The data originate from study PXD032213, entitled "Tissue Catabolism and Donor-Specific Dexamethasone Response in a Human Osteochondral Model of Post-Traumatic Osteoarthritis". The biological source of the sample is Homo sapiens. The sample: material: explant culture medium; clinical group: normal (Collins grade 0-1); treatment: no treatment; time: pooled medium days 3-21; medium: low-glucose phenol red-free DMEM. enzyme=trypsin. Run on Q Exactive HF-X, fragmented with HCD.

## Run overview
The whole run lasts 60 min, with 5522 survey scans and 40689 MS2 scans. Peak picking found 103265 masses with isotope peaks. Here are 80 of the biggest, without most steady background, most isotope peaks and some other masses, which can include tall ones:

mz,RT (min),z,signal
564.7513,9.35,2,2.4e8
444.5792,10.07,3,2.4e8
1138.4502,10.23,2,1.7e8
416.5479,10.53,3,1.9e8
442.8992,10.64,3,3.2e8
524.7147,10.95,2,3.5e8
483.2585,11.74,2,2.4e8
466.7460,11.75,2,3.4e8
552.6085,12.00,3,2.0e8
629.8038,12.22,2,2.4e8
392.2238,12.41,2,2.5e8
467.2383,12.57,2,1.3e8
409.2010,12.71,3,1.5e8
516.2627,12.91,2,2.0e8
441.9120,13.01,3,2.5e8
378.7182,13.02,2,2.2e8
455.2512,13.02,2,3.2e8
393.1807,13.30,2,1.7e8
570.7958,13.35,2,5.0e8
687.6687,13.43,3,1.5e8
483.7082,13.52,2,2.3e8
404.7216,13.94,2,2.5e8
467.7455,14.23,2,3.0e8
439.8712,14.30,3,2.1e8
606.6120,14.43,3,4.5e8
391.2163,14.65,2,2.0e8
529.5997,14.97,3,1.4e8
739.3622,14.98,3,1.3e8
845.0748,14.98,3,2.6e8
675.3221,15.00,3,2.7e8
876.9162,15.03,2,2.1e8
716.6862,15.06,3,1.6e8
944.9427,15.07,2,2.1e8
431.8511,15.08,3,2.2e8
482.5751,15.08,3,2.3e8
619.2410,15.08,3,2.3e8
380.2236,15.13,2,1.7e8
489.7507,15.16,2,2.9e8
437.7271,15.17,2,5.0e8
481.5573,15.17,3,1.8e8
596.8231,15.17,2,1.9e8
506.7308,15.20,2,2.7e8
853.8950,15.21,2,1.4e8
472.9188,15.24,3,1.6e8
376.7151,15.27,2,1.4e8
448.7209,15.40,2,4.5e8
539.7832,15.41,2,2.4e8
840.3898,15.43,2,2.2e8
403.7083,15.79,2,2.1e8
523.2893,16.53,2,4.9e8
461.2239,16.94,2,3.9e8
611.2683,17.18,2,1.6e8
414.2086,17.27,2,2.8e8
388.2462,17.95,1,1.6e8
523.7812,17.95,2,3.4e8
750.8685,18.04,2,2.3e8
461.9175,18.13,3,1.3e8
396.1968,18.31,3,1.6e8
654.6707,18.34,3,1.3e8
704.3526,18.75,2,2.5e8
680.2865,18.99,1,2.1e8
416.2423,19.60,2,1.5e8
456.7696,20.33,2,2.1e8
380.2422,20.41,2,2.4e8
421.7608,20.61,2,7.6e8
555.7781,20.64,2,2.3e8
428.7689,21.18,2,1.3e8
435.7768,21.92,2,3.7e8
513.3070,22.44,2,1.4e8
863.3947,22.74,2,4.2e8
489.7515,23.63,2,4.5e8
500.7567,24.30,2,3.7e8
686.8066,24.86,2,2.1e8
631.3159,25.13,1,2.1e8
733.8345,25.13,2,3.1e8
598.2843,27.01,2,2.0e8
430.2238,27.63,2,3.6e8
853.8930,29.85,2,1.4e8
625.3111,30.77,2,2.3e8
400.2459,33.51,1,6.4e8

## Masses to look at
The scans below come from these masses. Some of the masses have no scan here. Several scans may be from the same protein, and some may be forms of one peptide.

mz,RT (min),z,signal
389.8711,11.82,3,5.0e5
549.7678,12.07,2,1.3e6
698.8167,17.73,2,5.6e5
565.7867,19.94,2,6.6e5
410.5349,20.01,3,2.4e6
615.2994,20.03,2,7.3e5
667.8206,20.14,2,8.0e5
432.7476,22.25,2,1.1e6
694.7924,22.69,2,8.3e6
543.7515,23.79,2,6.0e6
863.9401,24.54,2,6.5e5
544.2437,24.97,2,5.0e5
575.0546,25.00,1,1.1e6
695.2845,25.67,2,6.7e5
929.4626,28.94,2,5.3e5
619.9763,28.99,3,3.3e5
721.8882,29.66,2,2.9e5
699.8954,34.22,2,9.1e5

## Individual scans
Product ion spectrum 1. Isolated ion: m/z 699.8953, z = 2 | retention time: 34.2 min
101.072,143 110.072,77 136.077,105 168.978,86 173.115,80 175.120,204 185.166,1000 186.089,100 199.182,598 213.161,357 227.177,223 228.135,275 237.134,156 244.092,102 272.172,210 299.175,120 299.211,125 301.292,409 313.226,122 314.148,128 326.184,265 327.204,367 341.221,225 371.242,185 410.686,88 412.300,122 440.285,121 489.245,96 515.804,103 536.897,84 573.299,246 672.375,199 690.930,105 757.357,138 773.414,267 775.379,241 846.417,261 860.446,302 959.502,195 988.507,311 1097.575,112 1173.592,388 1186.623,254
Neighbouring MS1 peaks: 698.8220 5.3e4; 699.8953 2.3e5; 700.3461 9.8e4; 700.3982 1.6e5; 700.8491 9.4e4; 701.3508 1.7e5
Ions assigned: 326.18 -> y3, 489.25 -> y4, 775.38 -> y7, 846.42 -> y8, 959.50 -> y9, 1186.62 -> y12, 213.16 -> b2, 327.20 -> b4, 440.29 -> b5, 757.36 -> y7-H2O, 185.17 -> a2, 299.21 -> a4, 228.14 -> internal-IGG, 341.22 -> internal-IGGL, 101.07 -> Imm-Q, 110.07 -> Imm-H, 136.08 -> Imm-Y
First choice: VIGGLLAGQTYHVA
Match confidence: secure
Protein: Collagen alpha-3(VI) chain (COL6A3, P12111)

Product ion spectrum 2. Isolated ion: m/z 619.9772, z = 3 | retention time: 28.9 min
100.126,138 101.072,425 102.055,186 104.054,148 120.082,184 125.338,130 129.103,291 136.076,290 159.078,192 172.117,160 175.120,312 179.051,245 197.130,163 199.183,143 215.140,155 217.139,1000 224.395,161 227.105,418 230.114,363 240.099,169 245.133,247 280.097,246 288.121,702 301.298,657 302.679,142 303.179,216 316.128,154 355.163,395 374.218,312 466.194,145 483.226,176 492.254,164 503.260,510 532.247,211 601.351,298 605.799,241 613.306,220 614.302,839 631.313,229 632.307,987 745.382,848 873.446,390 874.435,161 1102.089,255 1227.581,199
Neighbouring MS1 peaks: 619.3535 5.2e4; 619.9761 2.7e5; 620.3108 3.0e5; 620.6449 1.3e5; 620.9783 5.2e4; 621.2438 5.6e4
Ions assigned: 175.12 -> y1, 303.18 -> y2, 374.22 -> y3, 503.26 -> y4, 632.31 -> y5, 745.38 -> y6, 873.45 -> y7, 614.30 -> y10++, 245.13 -> b2, 532.25 -> b5, 631.31 -> b6, 492.25 -> y8-H2O++, 605.80 -> y10-NH3++, 613.31 -> b6-H2O, 217.14 -> a2, 159.08 -> internal-TG, 197.13 -> internal-VP, 215.14 -> internal-LT, 227.11 -> internal-PE, 288.12 -> internal-TGE, 355.16 -> internal-PEQ, 101.07 -> Imm-Q, 102.06 -> Imm-E, 104.05 -> Imm-M
First choice: MLTGEVPEQQLEEAQR
Match confidence: secure
Protein: Collagen alpha-3(VI) chain (COL6A3, P12111)

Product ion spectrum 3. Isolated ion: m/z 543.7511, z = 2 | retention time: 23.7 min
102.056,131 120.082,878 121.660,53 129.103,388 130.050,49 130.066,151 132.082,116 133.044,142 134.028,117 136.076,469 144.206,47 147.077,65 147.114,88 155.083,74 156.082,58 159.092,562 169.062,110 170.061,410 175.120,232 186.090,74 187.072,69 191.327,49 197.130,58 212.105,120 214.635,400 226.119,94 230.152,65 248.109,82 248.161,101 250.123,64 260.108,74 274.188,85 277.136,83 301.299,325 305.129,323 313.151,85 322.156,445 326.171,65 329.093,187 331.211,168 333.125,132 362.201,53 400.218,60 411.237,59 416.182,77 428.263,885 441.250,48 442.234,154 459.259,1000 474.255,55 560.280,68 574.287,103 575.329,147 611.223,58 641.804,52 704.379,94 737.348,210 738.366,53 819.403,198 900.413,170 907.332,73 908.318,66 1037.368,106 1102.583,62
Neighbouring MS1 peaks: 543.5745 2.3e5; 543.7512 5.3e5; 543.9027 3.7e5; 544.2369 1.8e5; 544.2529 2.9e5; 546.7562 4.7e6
Ions assigned: 147.11 -> y1, 248.16 -> y2, 362.20 -> y3, 459.26 -> y4, 574.29 -> y5, 737.35 -> y6, 900.41 -> y7, 129.10 -> y1-H2O, 230.15 -> y2-H2O, 441.25 -> y4-H2O, 442.23 -> y4-NH3, 322.16 -> a2, 313.15 -> internal-PNT, 136.08 -> Imm-Y, 159.09 -> Imm-W
First choice: WYYDPNTK
Match confidence: secure
Protein: Collagen alpha-3(VI) chain (COL6A3, P12111)

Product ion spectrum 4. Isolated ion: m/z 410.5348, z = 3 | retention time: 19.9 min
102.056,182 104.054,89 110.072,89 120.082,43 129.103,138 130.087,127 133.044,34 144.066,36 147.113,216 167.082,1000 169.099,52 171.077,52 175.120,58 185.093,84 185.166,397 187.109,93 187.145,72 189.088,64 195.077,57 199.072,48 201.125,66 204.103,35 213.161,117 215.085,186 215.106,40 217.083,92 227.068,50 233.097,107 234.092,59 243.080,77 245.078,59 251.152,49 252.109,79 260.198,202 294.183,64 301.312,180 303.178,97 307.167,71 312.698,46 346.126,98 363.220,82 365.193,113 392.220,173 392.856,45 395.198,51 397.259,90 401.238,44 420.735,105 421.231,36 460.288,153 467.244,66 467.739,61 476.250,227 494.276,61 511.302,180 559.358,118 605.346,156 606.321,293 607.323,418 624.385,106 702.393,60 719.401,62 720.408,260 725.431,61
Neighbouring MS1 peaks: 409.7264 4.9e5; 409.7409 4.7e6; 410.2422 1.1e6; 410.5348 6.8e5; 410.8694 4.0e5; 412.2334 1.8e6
Ions assigned: 147.11 -> y1, 260.20 -> y2, 397.26 -> y3, 511.30 -> y4, 624.39 -> y5, 312.70 -> y5++, 725.43 -> y6, 363.22 -> y6++, 420.74 -> y7++, 129.10 -> y1-H2O, 130.09 -> y1-NH3, 494.28 -> y4-NH3, 476.25 -> y8-H2O++, 243.08 -> b2-H2O, 102.06 -> a1, 233.10 -> a2, 346.13 -> internal-EDT, 365.19 -> internal-LNH, 104.05 -> Imm-M, 110.07 -> Imm-H
First choice: EMEDTLNHLK
Match confidence: secure
Protein: Insulin-like growth factor-binding protein 3 (IGFBP3, P17936)

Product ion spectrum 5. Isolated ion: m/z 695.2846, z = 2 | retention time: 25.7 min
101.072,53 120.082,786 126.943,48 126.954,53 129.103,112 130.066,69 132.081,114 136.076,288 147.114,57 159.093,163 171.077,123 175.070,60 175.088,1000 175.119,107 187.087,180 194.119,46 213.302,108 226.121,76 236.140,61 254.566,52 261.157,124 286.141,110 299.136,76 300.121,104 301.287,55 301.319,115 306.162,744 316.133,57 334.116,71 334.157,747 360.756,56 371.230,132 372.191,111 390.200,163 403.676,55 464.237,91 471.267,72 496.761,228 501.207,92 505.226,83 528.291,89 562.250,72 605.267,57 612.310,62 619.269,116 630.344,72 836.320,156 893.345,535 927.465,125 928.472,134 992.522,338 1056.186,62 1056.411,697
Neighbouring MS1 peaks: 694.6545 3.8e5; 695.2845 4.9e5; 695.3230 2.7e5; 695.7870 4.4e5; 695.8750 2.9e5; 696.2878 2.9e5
Ions assigned: 147.11 -> y1, 261.16 -> y2, 390.20 -> y3, 505.23 -> y4, 562.25 -> y5, 619.27 -> y6, 836.32 -> y8, 893.35 -> y9, 1056.41 -> y10, 334.16 -> b2, 129.10 -> y1-H2O, 372.19 -> y3-H2O, 306.16 -> a2, 120.08 -> Imm-F, 136.08 -> Imm-Y, 159.09 -> Imm-W
First choice: FWYGGC(+57.02)GGN(+0.98)ENK
Match confidence: secure
Protein: Collagen alpha-3(VI) chain (COL6A3, P12111)

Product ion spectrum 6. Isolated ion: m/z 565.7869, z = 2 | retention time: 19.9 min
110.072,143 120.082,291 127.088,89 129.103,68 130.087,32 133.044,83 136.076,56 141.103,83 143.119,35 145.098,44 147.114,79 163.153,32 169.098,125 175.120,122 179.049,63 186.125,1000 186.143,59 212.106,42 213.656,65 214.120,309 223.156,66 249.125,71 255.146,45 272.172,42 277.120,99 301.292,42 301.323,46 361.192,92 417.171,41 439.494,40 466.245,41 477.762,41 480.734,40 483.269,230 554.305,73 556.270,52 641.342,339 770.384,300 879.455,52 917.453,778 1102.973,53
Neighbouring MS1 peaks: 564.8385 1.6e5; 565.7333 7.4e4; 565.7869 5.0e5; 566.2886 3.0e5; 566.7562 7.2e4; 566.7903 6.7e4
Ions assigned: 175.12 -> y1, 272.17 -> y2, 483.27 -> y4, 554.31 -> y5, 641.34 -> y6, 770.38 -> y7, 917.45 -> y8, 214.12 -> b2, 361.19 -> b3, 255.15 -> y2-NH3, 466.25 -> y4-NH3, 186.13 -> a2, 141.10 -> internal-AP-CO, 169.10 -> internal-AP, 212.11 -> internal-PN, 249.13 -> internal-FE-CO, 277.12 -> internal-FE, 120.08 -> Imm-F
First choice: NVFESAPNPR
Match confidence: secure
Protein: Collagen alpha-3(VI) chain (COL6A3, P12111)

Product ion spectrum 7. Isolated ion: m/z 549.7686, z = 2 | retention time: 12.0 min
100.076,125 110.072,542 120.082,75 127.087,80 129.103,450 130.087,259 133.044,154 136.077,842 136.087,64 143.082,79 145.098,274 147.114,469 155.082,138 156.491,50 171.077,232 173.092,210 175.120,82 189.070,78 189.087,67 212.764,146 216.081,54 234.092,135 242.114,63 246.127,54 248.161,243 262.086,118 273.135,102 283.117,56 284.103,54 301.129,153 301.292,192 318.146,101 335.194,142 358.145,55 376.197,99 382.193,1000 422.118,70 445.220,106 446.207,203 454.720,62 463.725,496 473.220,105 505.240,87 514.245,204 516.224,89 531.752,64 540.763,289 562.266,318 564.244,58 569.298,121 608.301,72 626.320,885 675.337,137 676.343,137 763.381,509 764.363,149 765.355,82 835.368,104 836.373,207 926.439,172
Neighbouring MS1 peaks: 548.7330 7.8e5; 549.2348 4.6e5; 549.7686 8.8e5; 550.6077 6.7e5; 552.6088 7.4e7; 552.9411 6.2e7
Ions assigned: 147.11 -> y1, 248.16 -> y2, 335.19 -> y3, 569.30 -> y5, 626.32 -> y6, 763.38 -> y7, 382.19 -> y7++, 926.44 -> y8, 463.73 -> y8++, 514.25 -> y9++, 173.09 -> b2, 473.22 -> b4, 129.10 -> y1-H2O, 130.09 -> y1-NH3, 608.30 -> y6-H2O, 454.72 -> y8-H2O++, 505.24 -> y9-H2O++, 155.08 -> b2-H2O, 318.15 -> b3-H2O, 145.10 -> a2, 445.22 -> a4, 540.76 -> prec-H2O++, 171.08 -> internal-ST-H2O, 189.09 -> internal-ST, 273.14 -> internal-YH-CO, 301.13 -> internal-YH, 110.07 -> Imm-H, 120.08 -> Imm-F, 136.08 -> Imm-Y
First choice: ATYHGSFSTK
Match confidence: secure
Protein: Collagen alpha-3(VI) chain (COL6A3, P12111)

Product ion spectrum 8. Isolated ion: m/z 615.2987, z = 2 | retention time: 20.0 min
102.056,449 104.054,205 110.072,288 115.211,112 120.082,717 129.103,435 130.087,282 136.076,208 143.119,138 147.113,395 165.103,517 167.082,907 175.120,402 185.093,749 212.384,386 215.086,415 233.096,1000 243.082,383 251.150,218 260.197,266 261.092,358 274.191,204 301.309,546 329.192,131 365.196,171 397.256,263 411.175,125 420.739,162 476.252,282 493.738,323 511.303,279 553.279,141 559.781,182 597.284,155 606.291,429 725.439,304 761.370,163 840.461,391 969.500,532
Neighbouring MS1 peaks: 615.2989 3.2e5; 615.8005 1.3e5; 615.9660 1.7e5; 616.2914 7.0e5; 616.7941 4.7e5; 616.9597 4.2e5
The same neutral mass as scan 4, in a different charge state and at about the same time. Shared peaks include scan 4's y1, y2, y3, y4, y6 and y7++.
Ions assigned: 147.11 -> y1, 260.20 -> y2, 397.26 -> y3, 511.30 -> y4, 725.44 -> y6, 840.46 -> y7, 420.74 -> y7++, 969.50 -> y8, 261.09 -> b2, 129.10 -> y1-H2O, 130.09 -> y1-NH3, 476.25 -> y8-H2O++, 243.08 -> b2-H2O, 102.06 -> a1, 233.10 -> a2, 606.29 -> prec-H2O++, 251.15 -> internal-HL, 365.20 -> internal-LNH, 104.05 -> Imm-M, 110.07 -> Imm-H
First choice: EMEDTLNHLK
Match confidence: secure
Protein: Insulin-like growth factor-binding protein 3 (IGFBP3, P17936)

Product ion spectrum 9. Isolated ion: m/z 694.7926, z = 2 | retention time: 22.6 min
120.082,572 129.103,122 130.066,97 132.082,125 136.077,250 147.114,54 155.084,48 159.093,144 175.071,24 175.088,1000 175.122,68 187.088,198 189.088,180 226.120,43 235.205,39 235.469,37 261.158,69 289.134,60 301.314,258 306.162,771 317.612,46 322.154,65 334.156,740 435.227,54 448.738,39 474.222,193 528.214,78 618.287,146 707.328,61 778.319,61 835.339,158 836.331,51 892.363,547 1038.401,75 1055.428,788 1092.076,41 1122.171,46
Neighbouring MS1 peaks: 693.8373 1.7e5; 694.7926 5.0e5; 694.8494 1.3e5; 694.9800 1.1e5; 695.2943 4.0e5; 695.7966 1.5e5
Relative to scan 5, this peptide measures about 0.98 Da lighter. Shared peaks include that scan's b2, y1 and y2. Shifted by that mass: that scan's y6 to 618.29, y8 to 835.34, y9 to 892.36, y10 to 1055.43.
Ions assigned: 147.11 -> y1, 261.16 -> y2, 618.29 -> y6, 778.32 -> y7, 835.34 -> y8, 892.36 -> y9, 1055.43 -> y10, 528.21 -> y10++, 334.16 -> b2, 129.10 -> y1-H2O, 1038.40 -> y10-NH3, 306.16 -> a2, 120.08 -> Imm-F, 136.08 -> Imm-Y, 159.09 -> Imm-W
First choice: FWYGGC(+57.02)GGNENK
Match confidence: secure
Protein: Collagen alpha-3(VI) chain (COL6A3, P12111)

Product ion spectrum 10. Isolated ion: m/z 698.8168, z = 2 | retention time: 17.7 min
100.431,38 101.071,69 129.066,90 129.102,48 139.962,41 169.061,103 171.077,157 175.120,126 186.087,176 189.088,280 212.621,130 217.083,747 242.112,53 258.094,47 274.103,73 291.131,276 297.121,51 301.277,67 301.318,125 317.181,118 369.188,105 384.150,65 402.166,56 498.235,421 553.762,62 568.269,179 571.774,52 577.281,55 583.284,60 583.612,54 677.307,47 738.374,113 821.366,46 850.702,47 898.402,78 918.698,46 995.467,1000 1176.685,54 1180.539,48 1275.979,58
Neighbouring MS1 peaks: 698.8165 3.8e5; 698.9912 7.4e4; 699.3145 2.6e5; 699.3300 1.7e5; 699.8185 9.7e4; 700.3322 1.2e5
Ions assigned: 175.12 -> y1, 568.27 -> y4, 738.37 -> y6, 898.40 -> y7, 995.47 -> y8, 498.24 -> y8++, 1180.54 -> y10, 217.08 -> b2, 274.10 -> b3, 402.17 -> b4, 384.15 -> b4-H2O, 189.09 -> a2, 186.09 -> internal-GQ, 101.07 -> Imm-Q
First choice: SEGQPC(+57.02)GIYTER
Match confidence: secure
Protein: Insulin-like growth factor-binding protein 3 (IGFBP3, P17936)

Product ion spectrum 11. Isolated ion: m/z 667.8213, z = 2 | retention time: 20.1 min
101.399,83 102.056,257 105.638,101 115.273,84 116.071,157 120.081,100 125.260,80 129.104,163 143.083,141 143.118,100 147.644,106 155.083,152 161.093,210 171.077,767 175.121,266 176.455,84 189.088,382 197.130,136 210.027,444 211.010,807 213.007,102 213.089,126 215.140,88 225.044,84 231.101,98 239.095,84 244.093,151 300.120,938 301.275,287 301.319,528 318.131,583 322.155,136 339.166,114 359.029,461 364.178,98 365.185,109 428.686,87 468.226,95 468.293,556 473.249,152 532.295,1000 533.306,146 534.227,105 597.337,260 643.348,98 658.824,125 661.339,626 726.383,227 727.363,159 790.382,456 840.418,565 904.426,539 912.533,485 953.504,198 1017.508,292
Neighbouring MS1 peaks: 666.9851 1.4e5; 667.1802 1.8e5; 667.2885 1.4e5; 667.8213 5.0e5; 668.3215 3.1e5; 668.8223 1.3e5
Ions assigned: 175.12 -> y1, 322.16 -> y2, 532.30 -> y4, 661.34 -> y5, 790.38 -> y6, 904.43 -> y7, 1017.51 -> y8, 189.09 -> b2, 318.13 -> b3, 468.29 -> y4-CH4SO, 597.34 -> y5-CH4SO, 726.38 -> y6-CH4SO, 171.08 -> b2-H2O, 300.12 -> b3-H2O, 161.09 -> a2, 213.09 -> internal-TE-H2O, 231.10 -> internal-TE, 244.09 -> internal-NE, 102.06 -> Imm-E
First choice: STELNEEPLM(+15.99)R
Match confidence: secure
Protein: Collagen alpha-3(VI) chain (COL6A3, P12111)

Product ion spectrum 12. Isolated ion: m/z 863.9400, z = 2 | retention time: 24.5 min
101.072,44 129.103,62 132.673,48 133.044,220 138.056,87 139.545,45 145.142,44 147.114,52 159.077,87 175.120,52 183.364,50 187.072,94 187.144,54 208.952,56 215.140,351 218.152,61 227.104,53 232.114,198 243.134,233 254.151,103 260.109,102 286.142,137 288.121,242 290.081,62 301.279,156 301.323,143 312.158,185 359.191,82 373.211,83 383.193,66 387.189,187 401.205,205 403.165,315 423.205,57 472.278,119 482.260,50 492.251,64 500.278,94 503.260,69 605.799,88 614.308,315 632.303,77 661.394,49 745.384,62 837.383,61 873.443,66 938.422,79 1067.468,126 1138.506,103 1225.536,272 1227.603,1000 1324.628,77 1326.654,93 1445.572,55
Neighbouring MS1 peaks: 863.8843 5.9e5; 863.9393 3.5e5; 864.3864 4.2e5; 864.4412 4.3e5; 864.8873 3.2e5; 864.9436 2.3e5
Compared with scan 2, the neutral mass is about 131.04 Da lighter. The peaks in common include scan 2's y1, y4, y5, y6, y7 and y10++. Shifted by that mass: scan 2's b5 to 401.21 (b4 here), b6 to 500.28 (b5 here).
Ions assigned: 175.12 -> y1, 503.26 -> y4, 632.30 -> y5, 745.38 -> y6, 873.44 -> y7, 1227.60 -> y10, 614.31 -> y10++, 215.14 -> b2, 401.21 -> b4, 500.28 -> b5, 492.25 -> y8-H2O++, 254.15 -> b3-H2O, 383.19 -> b4-H2O, 482.26 -> b5-H2O, 187.14 -> a2, 373.21 -> a4, 472.28 -> a5, 159.08 -> internal-TG, 187.07 -> internal-GE, 227.10 -> internal-PE, 243.13 -> internal-LE, 286.14 -> internal-GEV, 288.12 -> internal-TGE, 387.19 -> internal-TGEV, 101.07 -> Imm-Q
First choice: LTGEVPEQQLEEAQR
Match confidence: secure
Protein: Collagen alpha-3(VI) chain (COL6A3, P12111)

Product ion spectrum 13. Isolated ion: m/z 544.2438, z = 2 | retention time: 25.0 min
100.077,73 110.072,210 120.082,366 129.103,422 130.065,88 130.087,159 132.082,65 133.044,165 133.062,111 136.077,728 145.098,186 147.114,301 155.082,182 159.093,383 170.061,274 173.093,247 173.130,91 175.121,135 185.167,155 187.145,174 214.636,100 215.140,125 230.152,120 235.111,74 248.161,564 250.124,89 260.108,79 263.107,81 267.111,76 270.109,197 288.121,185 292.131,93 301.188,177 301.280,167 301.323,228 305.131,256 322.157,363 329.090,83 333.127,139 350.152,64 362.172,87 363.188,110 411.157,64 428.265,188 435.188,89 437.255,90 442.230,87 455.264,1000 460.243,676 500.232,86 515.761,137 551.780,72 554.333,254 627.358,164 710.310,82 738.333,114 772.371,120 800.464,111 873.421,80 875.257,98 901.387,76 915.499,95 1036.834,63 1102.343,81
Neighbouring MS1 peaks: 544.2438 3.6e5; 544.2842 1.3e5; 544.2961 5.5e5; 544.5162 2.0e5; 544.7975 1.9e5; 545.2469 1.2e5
Against scan 3, the neutral mass is about 0.99 Da heavier. The peaks in common include that scan's y1 and y2. Shifted by that mass: that scan's y3 to 363.19, y4 to 460.24, y6 to 738.33, y7 to 901.39.
Ions assigned: 147.11 -> y1, 248.16 -> y2, 363.19 -> y3, 460.24 -> y4, 738.33 -> y6, 901.39 -> y7, 350.15 -> b2, 129.10 -> y1-H2O, 130.09 -> y1-NH3, 230.15 -> y2-H2O, 442.23 -> y4-H2O, 322.16 -> a2, 136.08 -> Imm-Y, 159.09 -> Imm-W
First choice: WYYDPN(+0.98)TK
Match confidence: secure
Protein: Collagen alpha-3(VI) chain (COL6A3, P12111)

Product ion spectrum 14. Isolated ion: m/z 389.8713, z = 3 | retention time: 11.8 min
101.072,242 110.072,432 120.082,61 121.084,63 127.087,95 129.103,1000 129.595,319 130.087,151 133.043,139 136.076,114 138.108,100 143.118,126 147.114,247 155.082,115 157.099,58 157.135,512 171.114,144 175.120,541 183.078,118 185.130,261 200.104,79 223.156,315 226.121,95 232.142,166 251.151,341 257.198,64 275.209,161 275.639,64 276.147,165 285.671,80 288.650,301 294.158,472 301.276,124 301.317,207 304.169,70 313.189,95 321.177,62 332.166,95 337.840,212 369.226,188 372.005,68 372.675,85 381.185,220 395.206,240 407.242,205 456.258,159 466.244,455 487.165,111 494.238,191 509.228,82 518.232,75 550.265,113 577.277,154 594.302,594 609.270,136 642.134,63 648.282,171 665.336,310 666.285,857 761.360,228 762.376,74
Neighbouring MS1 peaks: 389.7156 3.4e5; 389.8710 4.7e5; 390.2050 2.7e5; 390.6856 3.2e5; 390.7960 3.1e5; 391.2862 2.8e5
Ions assigned: 147.11 -> y1, 275.21 -> y2, 138.11 -> y2++, 550.27 -> y4, 275.64 -> y4++, 761.36 -> y6, 381.19 -> y6++, 337.84 -> y8+++, 157.10 -> b2, 294.16 -> b3, 407.24 -> b4, 130.09 -> y1-NH3, 257.20 -> y2-H2O, 129.60 -> y2-NH3++, 372.68 -> y6-NH3++, 276.15 -> b3-H2O, 129.10 -> a2, 487.17 -> internal-PNC(+57.02)D, 110.07 -> Imm-H, 133.04 -> Imm-C(cam)
First choice: GVHIPNC(+57.02)DKK
Match confidence: secure
Protein: Insulin-like growth factor-binding protein 3 (IGFBP3, P17936)

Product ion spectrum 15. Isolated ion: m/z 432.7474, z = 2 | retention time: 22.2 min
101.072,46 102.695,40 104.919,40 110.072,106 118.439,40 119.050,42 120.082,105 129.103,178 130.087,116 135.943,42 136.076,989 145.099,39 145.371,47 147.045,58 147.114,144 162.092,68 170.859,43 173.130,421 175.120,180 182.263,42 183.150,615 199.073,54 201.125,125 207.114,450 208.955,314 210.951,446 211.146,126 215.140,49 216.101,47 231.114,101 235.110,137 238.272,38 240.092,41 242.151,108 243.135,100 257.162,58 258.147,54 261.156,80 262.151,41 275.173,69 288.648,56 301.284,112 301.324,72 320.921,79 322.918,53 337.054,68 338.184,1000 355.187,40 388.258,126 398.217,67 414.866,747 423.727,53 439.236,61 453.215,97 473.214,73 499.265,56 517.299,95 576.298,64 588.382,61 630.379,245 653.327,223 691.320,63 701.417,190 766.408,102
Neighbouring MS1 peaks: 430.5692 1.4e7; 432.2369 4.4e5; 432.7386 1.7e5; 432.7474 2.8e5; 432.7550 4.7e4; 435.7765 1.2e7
Ions assigned: 147.11 -> y1, 275.17 -> y2, 388.26 -> y3, 517.30 -> y4, 630.38 -> y5, 701.42 -> y6, 235.11 -> b2, 129.10 -> y1-H2O, 130.09 -> y1-NH3, 257.16 -> y2-H2O, 258.15 -> y2-NH3, 207.11 -> a2, 101.07 -> Imm-Q, 136.08 -> Imm-Y
First choice: YALELQK
Match confidence: secure
Protein: Alkaline phosphatase, tissue-nonspecific isozyme (ALPL, P05186)

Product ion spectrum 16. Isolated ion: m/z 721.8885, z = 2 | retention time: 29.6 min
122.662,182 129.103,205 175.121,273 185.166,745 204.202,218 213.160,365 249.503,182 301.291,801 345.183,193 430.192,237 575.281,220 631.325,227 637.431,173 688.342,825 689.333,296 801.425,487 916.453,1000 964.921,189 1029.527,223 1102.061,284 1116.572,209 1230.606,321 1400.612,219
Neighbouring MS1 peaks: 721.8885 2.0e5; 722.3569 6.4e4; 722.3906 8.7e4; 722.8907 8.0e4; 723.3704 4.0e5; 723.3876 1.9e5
Ions assigned: 175.12 -> y1, 631.33 -> y5, 688.34 -> y6, 801.43 -> y7, 916.45 -> y8, 1029.53 -> y9, 1116.57 -> y10, 1230.61 -> y11, 213.16 -> b2, 185.17 -> a2, 430.19 -> internal-NSLD
First choice: LVNSLDIGNDNIR
Match confidence: secure
Protein: Collagen alpha-3(VI) chain (COL6A3, P12111)

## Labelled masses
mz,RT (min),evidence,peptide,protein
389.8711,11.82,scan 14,GVHIPNC(+57.02)DKK,IGFBP3
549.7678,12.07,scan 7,ATYHGSFSTK,COL6A3
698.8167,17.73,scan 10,SEGQPC(+57.02)GIYTER,IGFBP3
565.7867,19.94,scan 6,NVFESAPNPR,COL6A3
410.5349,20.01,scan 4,EMEDTLNHLK,IGFBP3
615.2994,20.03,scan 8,EMEDTLNHLK,IGFBP3
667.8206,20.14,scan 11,STELNEEPLM(+15.99)R,COL6A3
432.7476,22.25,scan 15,YALELQK,ALPL
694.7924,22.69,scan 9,FWYGGC(+57.02)GGNENK,COL6A3
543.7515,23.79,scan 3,WYYDPNTK,COL6A3
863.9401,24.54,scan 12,LTGEVPEQQLEEAQR,COL6A3
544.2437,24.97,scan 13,WYYDPN(+0.98)TK,COL6A3
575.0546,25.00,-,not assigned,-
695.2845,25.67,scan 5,FWYGGC(+57.02)GGN(+0.98)ENK,COL6A3
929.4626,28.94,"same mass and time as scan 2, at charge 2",MLTGEVPEQQLEEAQR,COL6A3
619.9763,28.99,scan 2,MLTGEVPEQQLEEAQR,COL6A3
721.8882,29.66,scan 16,LVNSLDIGNDNIR,COL6A3
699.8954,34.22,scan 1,VIGGLLAGQTYHVA,COL6A3

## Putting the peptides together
- Scans 1, 2, 3, 5, 6, 7, 9, 11, 12, 13 and 16: 9 peptides of Collagen alpha-3(VI) chain (COL6A3, P12111). These scans cover residues 665-677, 2725-2734, 2742-2757, 2801-2811, 3044-3057, 3068-3077, 3128-3135 and 3140-3151 of its 3177 residues.
- Scans 4, 8, 10 and 14: 3 peptides of Insulin-like growth factor-binding protein 3 (IGFBP3, P17936). These scans cover residues 76-87, 216-225 and 234-243 of its 291 residues.